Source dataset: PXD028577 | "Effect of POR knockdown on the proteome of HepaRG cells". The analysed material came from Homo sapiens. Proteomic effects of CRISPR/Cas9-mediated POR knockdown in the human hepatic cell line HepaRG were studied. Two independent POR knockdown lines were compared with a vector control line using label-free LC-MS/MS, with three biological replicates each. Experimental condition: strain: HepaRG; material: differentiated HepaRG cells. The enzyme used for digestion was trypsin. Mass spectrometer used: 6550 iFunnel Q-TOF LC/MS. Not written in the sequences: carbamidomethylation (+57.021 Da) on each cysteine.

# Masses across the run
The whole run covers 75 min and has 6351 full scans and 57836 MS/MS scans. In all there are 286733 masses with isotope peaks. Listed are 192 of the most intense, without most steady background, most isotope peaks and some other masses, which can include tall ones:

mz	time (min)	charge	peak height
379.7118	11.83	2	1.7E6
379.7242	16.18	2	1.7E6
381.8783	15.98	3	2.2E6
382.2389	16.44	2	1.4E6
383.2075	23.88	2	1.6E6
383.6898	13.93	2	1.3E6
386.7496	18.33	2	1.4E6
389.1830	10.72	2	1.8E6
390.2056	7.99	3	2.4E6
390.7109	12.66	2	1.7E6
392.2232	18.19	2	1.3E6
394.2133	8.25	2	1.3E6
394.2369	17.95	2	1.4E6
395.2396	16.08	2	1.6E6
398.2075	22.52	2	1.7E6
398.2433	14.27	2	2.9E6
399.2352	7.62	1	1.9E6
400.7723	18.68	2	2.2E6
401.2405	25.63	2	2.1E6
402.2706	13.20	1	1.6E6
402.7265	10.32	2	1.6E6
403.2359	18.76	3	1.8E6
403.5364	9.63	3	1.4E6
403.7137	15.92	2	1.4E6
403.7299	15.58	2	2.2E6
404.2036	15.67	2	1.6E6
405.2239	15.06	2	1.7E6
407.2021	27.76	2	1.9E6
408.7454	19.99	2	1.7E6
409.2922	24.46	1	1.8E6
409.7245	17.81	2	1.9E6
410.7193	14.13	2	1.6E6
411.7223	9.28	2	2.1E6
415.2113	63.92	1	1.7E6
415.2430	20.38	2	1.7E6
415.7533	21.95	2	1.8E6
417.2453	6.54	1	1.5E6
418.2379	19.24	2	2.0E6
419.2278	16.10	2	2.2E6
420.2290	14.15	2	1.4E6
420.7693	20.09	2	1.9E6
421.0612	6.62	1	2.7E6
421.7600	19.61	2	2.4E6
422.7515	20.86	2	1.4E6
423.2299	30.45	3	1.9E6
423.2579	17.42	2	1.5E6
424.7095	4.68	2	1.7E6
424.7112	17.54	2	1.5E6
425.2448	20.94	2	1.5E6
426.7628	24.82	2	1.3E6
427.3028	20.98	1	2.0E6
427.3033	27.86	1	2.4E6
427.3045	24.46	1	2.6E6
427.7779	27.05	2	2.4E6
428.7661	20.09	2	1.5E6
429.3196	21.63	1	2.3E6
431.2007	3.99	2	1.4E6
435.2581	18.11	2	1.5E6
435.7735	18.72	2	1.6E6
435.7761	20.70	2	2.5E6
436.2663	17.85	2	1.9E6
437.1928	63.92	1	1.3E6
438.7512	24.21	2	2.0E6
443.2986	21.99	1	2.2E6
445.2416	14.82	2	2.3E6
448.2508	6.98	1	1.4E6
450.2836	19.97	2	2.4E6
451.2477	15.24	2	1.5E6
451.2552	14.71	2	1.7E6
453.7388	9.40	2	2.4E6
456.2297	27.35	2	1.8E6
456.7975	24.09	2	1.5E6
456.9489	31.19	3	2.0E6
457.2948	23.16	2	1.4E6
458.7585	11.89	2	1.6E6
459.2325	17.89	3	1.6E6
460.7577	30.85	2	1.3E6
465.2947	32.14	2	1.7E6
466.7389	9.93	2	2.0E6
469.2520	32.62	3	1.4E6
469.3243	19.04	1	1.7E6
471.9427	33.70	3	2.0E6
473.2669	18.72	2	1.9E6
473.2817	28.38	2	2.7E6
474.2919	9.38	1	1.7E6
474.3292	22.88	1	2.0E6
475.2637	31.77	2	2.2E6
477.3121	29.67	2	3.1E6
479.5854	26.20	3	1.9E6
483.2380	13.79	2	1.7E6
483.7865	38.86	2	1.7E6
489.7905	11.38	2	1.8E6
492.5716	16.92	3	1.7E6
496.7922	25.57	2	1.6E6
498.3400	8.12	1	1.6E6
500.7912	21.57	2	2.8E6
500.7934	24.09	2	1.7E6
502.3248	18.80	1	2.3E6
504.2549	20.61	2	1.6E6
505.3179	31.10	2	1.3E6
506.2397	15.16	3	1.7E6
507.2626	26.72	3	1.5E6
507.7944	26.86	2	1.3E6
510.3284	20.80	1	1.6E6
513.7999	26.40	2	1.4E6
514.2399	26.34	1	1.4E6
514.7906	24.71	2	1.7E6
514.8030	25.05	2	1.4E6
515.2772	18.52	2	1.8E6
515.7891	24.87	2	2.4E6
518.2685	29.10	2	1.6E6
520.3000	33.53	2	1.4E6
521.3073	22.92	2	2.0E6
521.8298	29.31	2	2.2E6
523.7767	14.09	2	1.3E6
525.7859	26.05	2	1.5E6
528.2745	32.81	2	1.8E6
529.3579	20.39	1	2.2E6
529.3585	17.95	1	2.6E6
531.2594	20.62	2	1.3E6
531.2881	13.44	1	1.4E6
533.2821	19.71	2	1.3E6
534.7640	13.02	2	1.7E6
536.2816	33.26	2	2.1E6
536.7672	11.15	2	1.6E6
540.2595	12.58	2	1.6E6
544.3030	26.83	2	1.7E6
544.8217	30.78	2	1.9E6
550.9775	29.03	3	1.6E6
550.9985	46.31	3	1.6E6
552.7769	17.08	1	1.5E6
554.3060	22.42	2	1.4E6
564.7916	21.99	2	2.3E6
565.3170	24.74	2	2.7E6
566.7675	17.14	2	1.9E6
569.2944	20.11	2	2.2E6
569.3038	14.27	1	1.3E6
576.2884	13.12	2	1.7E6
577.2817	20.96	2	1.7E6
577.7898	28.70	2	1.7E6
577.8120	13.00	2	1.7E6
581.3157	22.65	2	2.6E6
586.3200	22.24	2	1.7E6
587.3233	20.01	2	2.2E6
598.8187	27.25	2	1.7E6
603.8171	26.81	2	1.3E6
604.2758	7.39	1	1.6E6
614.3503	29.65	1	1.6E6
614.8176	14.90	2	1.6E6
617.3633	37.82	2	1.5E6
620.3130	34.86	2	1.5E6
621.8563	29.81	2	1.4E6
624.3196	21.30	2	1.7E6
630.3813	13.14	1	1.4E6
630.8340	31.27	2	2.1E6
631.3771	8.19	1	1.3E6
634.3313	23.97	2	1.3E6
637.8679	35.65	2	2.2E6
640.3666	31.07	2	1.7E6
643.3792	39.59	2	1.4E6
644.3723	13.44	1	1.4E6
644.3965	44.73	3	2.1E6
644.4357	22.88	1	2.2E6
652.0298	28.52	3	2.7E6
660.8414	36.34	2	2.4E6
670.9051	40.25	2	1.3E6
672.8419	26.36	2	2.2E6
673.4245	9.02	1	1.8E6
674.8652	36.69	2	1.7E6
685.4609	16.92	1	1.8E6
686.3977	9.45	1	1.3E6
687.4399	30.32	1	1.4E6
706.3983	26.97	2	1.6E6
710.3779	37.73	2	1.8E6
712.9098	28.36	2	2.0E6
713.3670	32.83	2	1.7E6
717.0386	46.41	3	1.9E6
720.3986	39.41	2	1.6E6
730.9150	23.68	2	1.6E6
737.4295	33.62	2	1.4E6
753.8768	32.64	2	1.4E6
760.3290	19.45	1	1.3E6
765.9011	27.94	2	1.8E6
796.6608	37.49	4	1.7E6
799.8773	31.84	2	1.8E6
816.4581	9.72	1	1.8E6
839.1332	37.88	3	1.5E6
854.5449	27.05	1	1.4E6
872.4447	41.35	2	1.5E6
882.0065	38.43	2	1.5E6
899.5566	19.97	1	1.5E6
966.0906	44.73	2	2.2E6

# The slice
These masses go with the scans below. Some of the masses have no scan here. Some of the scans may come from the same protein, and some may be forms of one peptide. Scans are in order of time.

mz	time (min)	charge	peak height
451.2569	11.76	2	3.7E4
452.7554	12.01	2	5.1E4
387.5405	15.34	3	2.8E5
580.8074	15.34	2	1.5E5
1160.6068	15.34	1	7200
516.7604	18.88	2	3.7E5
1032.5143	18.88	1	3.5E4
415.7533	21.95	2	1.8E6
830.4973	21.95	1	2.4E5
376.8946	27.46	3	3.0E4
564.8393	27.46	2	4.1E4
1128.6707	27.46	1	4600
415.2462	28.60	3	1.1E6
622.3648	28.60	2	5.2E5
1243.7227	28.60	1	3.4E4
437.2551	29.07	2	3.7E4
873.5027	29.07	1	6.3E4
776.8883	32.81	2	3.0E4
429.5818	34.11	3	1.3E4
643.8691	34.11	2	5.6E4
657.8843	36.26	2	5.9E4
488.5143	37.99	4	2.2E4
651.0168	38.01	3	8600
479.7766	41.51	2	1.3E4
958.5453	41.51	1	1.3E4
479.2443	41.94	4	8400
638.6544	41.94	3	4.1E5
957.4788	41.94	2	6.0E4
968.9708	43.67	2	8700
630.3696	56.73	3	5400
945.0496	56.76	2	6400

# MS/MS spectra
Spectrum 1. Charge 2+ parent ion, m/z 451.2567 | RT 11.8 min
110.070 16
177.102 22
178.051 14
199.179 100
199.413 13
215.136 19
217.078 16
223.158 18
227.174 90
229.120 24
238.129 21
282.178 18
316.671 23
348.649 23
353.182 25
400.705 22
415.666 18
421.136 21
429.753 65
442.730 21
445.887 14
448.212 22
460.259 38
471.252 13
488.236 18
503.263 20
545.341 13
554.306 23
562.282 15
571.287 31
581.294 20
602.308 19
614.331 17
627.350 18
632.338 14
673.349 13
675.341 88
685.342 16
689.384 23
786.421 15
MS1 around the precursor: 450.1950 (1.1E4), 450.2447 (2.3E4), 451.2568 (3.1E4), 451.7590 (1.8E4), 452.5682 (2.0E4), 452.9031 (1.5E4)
Likeliest peptide: unassigned

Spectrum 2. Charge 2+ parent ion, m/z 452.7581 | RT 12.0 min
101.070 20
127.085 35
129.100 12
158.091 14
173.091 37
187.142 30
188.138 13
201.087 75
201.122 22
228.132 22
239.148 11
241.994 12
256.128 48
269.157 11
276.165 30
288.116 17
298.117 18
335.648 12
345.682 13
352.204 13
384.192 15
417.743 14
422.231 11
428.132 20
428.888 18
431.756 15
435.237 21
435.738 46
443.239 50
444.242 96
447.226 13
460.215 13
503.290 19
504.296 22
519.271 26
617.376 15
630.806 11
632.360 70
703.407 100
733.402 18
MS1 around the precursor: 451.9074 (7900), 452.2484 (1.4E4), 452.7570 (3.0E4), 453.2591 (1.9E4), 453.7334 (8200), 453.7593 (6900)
Likeliest peptide: K(carb)TLDSVAK
ID confidence: very low, 35%
Could also be: (carb)-KTLDSVAK [very low, 5%]; something unlisted [low, 60%]
Source protein: Prelamin-A/C (LMNA, P02545), if the peptide is right
Peak assignments under the best match: y5 (519.271), y6 +L (632.360), y7 +T (733.402), y2-NH3 (201.122), b2-NH3 (256.128), prec-NH3++ (444.242)

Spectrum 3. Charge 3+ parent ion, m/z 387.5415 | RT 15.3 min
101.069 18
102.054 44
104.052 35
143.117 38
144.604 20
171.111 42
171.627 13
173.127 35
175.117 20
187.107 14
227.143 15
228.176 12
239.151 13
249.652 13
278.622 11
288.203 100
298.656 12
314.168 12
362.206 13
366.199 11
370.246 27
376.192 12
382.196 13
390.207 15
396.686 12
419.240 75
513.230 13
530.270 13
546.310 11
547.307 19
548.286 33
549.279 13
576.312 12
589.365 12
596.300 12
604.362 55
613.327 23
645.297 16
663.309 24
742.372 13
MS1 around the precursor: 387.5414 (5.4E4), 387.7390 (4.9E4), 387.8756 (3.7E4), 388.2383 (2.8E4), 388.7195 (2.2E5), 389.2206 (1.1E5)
Likeliest peptide: KQLQDEMLR
ID confidence: high, 99%
Source protein: Prelamin-A/C (LMNA, P02545)
Peak assignments: y1 +R (175.117), y2 +L (288.203), y2++ (144.604), y3 +M (419.240), y4 +E (548.286), y5 +D (663.309), b3 +KQL (370.246), b4++ +Q (249.652), b5 +D (613.327), b6 +E (742.372), y4-H2O (530.270), y5-H2O (645.297), b2-H2O (239.151), b5-NH3 (596.300), b5-NH3++ (298.656), imm(E) (102.054), imm(M) (104.052)

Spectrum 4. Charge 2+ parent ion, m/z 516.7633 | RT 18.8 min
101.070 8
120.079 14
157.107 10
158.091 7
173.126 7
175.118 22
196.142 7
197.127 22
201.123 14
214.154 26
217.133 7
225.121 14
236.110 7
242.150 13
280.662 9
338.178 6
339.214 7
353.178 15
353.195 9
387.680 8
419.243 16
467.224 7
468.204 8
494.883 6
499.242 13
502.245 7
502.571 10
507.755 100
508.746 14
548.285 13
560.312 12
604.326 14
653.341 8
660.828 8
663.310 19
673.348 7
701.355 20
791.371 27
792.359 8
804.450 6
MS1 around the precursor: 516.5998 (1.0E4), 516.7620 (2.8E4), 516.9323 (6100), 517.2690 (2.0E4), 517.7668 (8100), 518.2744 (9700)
Against scan 3, this peptide measures about 128.09 Da lighter. The peaks in common include scan 3's y1, y3, y4 and y5. Shifted by that mass: scan 3's b3 to 242.150 (b2 here).
Likeliest peptide: QLQDEMLR
ID confidence: high, 99%
Source protein: Prelamin-A/C (LMNA, P02545)
Peak assignments: y1 +R (175.118), y3 +ML (419.243), y4 +E (548.285), y5 +D (663.310), y6 +Q (791.371), b2 +QL (242.150), y1-H2O (157.107), y1-NH3 (158.091), y6-NH3++ (387.680), b2-NH3 (225.121), b3-NH3 (353.178), b4-H2O (467.224), b4-NH3 (468.204), a1 (101.070), a2 (214.154), prec-H2O++ (507.755)

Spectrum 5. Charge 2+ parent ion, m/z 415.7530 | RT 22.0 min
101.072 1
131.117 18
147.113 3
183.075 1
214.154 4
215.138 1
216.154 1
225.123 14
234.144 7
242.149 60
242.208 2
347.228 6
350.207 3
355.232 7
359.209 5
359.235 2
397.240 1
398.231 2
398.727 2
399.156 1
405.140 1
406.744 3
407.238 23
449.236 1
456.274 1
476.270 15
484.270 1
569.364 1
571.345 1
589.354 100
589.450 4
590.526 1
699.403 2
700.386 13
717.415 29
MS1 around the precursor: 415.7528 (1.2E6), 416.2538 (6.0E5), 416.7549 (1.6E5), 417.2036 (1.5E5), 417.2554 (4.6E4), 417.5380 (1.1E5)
Likeliest peptide: LQLELSK
ID confidence: high, 99%
Source protein: Prelamin-A/C (LMNA, P02545) (or a close relative)
Peak assignments: y1 +K (147.113), y2 +S (234.144), y3 +L (347.228), y4 +E (476.270), y5 +L (589.354), y6 +Q (717.415), y6++ (359.209), b2 +LQ (242.149), b3 +L (355.232), b4 +E (484.270), y5-H2O (571.345), y6-H2O (699.403), y6-NH3 (700.386), y6-H2O++ (350.207), b2-NH3 (225.123), a2 (214.154), prec-H2O++ (406.744), prec-NH3++ (407.238), imm(Q) (101.072)

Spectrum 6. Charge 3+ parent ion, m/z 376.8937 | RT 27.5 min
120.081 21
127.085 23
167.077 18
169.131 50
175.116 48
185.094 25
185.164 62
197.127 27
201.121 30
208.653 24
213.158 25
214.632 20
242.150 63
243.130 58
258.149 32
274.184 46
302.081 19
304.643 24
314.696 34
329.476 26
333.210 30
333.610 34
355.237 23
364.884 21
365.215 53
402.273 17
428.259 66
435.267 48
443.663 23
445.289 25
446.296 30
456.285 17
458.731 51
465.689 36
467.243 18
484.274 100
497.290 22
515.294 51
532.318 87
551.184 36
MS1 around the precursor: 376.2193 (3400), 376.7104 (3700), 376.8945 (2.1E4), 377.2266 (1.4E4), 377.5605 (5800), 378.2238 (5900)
Compared with scan 5, this peptide measures about 298.17 Da heavier. Shared peaks include that scan's b2, b3 and b4. Moved by the same mass: that scan's y1 to 445.289 (y3 here), y2 to 532.318 (y4 here).
Likeliest peptide: LQLELSK(carb)VR
ID confidence: fairly high, 90%
Source protein: Prelamin-A/C (LMNA, P02545)
Peak assignments: y1 +R (175.116), y2 +V (274.184), y3 +K(carb) (445.289), y4 +S (532.318), b2 +LQ (242.150), b3 +L (355.237), b4 +E (484.274), y3-NH3 (428.259), y3-NH3++ (214.632), y4-NH3 (515.294), y4-NH3++ (258.149), y5-NH3++ (314.696), y7-H2O++ (435.267), b4-NH3 (467.243), internal-LS (201.121)

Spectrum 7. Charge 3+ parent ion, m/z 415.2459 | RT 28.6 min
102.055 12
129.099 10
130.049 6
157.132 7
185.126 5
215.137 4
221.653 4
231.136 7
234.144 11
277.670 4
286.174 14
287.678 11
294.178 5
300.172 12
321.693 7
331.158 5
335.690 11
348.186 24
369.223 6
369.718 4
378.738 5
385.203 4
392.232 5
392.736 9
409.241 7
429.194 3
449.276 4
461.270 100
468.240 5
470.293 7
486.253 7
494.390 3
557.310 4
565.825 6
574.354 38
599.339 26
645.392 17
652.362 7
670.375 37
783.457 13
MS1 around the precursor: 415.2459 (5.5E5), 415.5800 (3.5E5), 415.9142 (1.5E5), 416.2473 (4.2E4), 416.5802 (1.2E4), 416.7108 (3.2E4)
Likeliest peptide: LKDLEALLNSK
ID confidence: high, 99%
Source protein: Prelamin-A/C (LMNA, P02545)
Peak assignments: y2 +SK (234.144), y3 +N (348.186), y4 +L (461.270), y4++ (231.136), y5 +L (574.354), y5++ (287.678), y6 +A (645.392), y10++ (565.825), b4 (470.293), b5 +E (599.339), b5++ (300.172), b6 +A (670.375), b6++ (335.690), b7 +L (783.457), b7++ (392.232), y3-NH3 (331.158), y10-NH3++ (557.310), b6-H2O (652.362), prec-H2O+++ (409.241), internal-AL-CO (157.132), internal-AL (185.126), internal-DLEA (429.194), internal-KDLE (486.253), imm(E) (102.055)

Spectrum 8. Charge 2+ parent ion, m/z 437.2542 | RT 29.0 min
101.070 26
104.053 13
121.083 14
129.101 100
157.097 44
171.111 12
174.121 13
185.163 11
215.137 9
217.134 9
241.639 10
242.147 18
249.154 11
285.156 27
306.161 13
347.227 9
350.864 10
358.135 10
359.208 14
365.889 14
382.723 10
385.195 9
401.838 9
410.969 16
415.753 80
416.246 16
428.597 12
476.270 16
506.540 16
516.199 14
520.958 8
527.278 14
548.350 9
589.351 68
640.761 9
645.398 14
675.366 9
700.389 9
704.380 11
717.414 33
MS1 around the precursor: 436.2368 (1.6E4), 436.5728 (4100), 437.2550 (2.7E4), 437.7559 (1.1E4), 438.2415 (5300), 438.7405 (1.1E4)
Compared with scan 5, the neutral mass is about 43.00 Da heavier. Recurring here: scan 5's y3, y4, y5, y6 and y6++. Moved by the same mass: that scan's b2 to 285.156, b4 to 527.278.
Likeliest peptide: (carb)-LQLELSK
ID confidence: fairly high, 90%
Source protein: Prelamin-A/C (LMNA, P02545) (or a close relative)
Peak assignments: y3 +LSK (347.227), y4 +E (476.270), y5 +L (589.351), y6 +Q (717.414), y6++ (359.208), b1 +(carb)-L (157.097), b2 +Q (285.156), b4 +LE (527.278), y6-NH3 (700.389), a1 (129.101), internal-QL (242.147), imm(Q) (101.070)

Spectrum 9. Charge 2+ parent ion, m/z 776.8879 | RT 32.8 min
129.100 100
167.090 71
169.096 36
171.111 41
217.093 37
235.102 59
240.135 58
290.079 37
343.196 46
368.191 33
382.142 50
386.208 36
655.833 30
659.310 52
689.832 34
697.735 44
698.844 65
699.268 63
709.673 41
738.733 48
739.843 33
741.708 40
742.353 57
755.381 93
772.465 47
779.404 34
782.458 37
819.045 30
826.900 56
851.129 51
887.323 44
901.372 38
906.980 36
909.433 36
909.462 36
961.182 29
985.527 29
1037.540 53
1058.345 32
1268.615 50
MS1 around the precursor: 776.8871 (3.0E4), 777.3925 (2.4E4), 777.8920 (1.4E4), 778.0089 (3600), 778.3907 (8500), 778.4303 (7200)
Likeliest peptide: (carb)-LQTMKEELDFQK
ID confidence: low, 40%
Could also be: something unlisted [low, 60%]
Source protein: Prelamin-A/C (LMNA, P02545), if the peptide is right
Peak assignments: y6 (779.404), y10 (1268.615), y11++ +Q (698.844), b3 +(carb)-LQT (386.208), y11-H2O++ (689.832), b3-H2O (368.191), a1 (129.100)

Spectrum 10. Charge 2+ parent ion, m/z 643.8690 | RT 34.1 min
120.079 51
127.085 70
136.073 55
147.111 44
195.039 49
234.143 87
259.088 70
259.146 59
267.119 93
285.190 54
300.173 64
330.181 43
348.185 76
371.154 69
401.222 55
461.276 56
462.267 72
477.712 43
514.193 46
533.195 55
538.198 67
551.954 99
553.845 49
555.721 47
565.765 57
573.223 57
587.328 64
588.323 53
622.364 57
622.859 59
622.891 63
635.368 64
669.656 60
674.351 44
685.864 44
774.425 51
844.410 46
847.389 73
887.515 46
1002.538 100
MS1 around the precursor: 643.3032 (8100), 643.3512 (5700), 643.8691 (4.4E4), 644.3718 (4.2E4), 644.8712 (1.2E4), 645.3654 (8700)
Compared with scan 7, the neutral mass is about 43.01 Da heavier. The peaks in common include that scan's y2, y3 and y4. Shifted by that mass, divided by the ion's charge: that scan's y10++ to 587.328.
Likeliest peptide: LK(carb)DLEALLNSK
ID confidence: fairly high, 90%
Source protein: Prelamin-A/C (LMNA, P02545)
Peak assignments: y1 +K (147.111), y2 +S (234.143), y3 +N (348.185), y4 +L (461.276), y7 +EAL (774.425), y8 +L (887.515), y9 +D (1002.538), y10++ +K(carb) (587.328), b2 +LK(carb) (285.190)

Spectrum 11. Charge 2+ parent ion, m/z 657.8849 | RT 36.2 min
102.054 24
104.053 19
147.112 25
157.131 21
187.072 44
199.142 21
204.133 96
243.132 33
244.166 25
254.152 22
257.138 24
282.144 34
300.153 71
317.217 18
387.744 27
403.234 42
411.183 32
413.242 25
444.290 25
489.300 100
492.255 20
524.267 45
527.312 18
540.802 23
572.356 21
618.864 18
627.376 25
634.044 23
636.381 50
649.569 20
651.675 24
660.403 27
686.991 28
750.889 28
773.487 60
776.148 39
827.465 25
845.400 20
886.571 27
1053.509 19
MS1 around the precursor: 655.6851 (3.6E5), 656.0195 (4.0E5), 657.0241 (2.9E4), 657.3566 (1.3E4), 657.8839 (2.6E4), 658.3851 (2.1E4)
Likeliest peptide: LDAEIVAAEKKK
ID confidence: fairly high, 90%
Source protein: Calcyphosin-2 (CAPS2, Q9BXY5)
Peak assignments: y1 +K (147.112), y7 (773.487), y8 +I (886.571), b3 +LDA (300.153), b3-H2O (282.144), b4-H2O (411.183), b5-H2O (524.267), internal-AEIV (413.242), imm(E) (102.054)

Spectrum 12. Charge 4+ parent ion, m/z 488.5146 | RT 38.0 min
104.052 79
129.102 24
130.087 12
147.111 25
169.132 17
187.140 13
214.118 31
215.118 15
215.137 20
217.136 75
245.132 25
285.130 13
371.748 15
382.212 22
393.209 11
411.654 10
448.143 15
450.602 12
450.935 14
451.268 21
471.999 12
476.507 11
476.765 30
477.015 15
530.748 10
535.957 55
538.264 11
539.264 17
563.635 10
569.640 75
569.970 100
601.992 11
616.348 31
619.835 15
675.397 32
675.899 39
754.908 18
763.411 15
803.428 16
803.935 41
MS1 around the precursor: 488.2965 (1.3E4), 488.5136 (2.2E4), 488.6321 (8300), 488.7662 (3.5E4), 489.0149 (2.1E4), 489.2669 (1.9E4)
Likeliest peptide: MLTPAFHFNILKPYMK
ID confidence: fairly high, 90%
Source protein: Cytochrome P450 4F11 (CYP4F11, Q9HBI6) (or a close relative)
Peak assignments: y1 +K (147.111), y4 +PYM (538.264), y12++ (754.908), y13++ +P (803.428), y13+++ (535.957), y14+++ +T (569.640), b2 +ML (245.132), y1-H2O (129.102), y1-NH3 (130.087), a2 (217.136), imm(M) (104.052), y14+++ iso1 (569.970)

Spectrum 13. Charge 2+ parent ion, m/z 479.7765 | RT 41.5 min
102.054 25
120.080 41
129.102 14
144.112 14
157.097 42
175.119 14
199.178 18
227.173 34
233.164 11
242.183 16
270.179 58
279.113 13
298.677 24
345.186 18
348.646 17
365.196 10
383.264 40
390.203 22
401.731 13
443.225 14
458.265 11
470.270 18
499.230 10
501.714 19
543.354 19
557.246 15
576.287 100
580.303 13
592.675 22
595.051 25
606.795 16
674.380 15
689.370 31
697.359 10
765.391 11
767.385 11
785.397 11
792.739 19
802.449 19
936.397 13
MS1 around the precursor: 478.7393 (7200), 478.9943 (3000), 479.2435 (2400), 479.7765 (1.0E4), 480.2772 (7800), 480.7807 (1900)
Likeliest peptide: (carb)-LLLWSQR
ID confidence: fairly high, 90%
Source protein: Plectin (PLEC, Q15149)
Peak assignments: y1 +R (175.119), y3 +SQ (390.203), y4 +W (576.287), y5 +L (689.370), y5++ (345.186), y6 +L (802.449), y6++ (401.731), b1 +(carb)-L (157.097), b2 +L (270.179), b3 +L (383.264), a1 (129.102), a2 (242.183), internal-LL-CO (199.178), internal-LL (227.173)

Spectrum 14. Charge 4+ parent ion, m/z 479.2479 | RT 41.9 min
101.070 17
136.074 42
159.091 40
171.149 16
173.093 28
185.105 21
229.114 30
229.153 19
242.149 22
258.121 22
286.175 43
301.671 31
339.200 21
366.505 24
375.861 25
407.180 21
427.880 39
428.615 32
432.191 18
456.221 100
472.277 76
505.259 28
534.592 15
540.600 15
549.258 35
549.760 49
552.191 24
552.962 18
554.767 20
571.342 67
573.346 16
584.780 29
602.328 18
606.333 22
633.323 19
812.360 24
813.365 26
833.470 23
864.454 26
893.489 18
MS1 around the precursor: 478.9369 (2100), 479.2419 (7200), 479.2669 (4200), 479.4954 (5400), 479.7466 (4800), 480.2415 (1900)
Likeliest peptide: YLQDLLAWVEENQHR
ID confidence: fairly high, 90%
Source protein: Plectin (PLEC, Q15149)
Peak assignments: y6 (812.360), y7++ +V (456.221), y8++ +W (549.258), y8+++ (366.505), y9++ +A (584.780), y10+++ +L (427.880), b5 (633.323), imm(Q) (101.070), imm(Y) (136.074), imm(W) (159.091)
Probable co-eluting peptide: FNVLQYVVPEVK [z=3] - y4 (472.277), y5 (571.342), b5 (602.328), y7 (833.470), b7 (864.454)

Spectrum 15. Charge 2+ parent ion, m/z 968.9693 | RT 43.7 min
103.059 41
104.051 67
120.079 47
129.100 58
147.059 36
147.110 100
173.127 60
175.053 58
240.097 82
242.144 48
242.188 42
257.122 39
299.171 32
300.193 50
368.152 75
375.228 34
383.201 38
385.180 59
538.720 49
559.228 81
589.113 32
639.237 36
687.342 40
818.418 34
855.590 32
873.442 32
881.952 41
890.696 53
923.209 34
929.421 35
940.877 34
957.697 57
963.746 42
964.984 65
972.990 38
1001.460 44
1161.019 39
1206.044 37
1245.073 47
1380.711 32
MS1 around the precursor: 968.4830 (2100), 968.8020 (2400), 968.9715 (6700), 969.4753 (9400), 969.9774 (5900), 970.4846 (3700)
Likeliest peptide: unidentified

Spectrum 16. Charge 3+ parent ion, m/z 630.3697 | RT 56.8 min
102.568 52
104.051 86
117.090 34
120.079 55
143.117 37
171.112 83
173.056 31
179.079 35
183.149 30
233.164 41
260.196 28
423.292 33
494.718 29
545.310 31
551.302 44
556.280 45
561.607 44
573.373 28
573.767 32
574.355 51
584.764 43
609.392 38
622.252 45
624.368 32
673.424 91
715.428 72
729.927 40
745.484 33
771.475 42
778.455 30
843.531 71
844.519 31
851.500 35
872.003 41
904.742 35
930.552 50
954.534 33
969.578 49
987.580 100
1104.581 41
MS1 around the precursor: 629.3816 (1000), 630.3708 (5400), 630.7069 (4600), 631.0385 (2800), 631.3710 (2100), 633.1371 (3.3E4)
Likeliest peptide: IGFLGLGLMGSGIVSNLLK
ID confidence: high, 99%
Source protein: Cytokine-like nuclear factor N-PAC (GLYR1, Q49A26)
Peak assignments: y2 +LK (260.196), y5 +SNL (574.355), y6 +V (673.424), y8 +GI (843.531), y9 +S (930.552), y10 +G (987.580), y15++ (729.927), b2 +IG (171.112), b8 (771.475), y10-H2O (969.578), y11-NH3++ (551.302), a2 (143.117), prec-H2O+++ (624.368), imm(M) (104.051), imm(F) (120.079)

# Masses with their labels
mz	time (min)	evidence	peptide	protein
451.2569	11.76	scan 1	unknown	-
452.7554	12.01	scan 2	K(carb)TLDSVAK (only a guess)	LMNA, if the peptide is right
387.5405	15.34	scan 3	KQLQDEMLR	LMNA
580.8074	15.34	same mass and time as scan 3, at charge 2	KQLQDEMLR	LMNA
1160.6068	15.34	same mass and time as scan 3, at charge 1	KQLQDEMLR	LMNA
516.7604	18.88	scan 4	QLQDEMLR	LMNA
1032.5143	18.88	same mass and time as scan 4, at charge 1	QLQDEMLR	LMNA
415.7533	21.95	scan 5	LQLELSK	LMNA (or a close relative)
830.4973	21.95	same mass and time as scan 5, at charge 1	LQLELSK	LMNA (or a close relative)
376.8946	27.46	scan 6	LQLELSK(carb)VR	LMNA
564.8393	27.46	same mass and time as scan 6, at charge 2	LQLELSK(carb)VR	LMNA
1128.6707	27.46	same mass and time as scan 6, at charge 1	LQLELSK(carb)VR	LMNA
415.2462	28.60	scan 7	LKDLEALLNSK	LMNA
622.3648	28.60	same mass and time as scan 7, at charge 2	LKDLEALLNSK	LMNA
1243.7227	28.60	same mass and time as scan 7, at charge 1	LKDLEALLNSK	LMNA
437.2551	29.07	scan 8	(carb)-LQLELSK	LMNA (or a close relative)
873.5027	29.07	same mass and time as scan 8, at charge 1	(carb)-LQLELSK	LMNA (or a close relative)
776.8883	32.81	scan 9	(carb)-LQTMKEELDFQK (only a guess)	LMNA, if the peptide is right
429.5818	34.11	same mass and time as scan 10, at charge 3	LK(carb)DLEALLNSK	LMNA
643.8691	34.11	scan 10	LK(carb)DLEALLNSK	LMNA
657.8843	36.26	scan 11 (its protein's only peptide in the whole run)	LDAEIVAAEKKK	CAPS2 (rests on one peptide)
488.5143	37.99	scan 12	MLTPAFHFNILKPYMK	CYP4F11 (or a close relative)
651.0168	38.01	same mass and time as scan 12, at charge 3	MLTPAFHFNILKPYMK	CYP4F11 (or a close relative)
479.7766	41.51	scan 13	(carb)-LLLWSQR	PLEC
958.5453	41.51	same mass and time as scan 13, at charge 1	(carb)-LLLWSQR	PLEC
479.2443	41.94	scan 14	YLQDLLAWVEENQHR	PLEC
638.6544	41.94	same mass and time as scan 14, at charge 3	YLQDLLAWVEENQHR	PLEC
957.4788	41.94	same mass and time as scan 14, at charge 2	YLQDLLAWVEENQHR	PLEC
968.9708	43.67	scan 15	unknown	-
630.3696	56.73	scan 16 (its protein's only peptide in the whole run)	IGFLGLGLMGSGIVSNLLK	GLYR1 (rests on one peptide)
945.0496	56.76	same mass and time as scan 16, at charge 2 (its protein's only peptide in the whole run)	IGFLGLGLMGSGIVSNLLK	GLYR1 (rests on one peptide)

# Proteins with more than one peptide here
- Scans 3, 4, 5, 6, 7, 8 and 10: 5 peptides of Prelamin-A/C (LMNA, P02545). These scans cover residues 102-110, 134-144 and 181-189 of its 664 residues. 1 of the peptides could also come from a close relative. Scans 2 and 9 may belong here too.
- Scans 13 and 14: 2 peptides of Plectin (PLEC, Q15149). These scans cover residues 301-307 and 661-675 of its 4684 residues.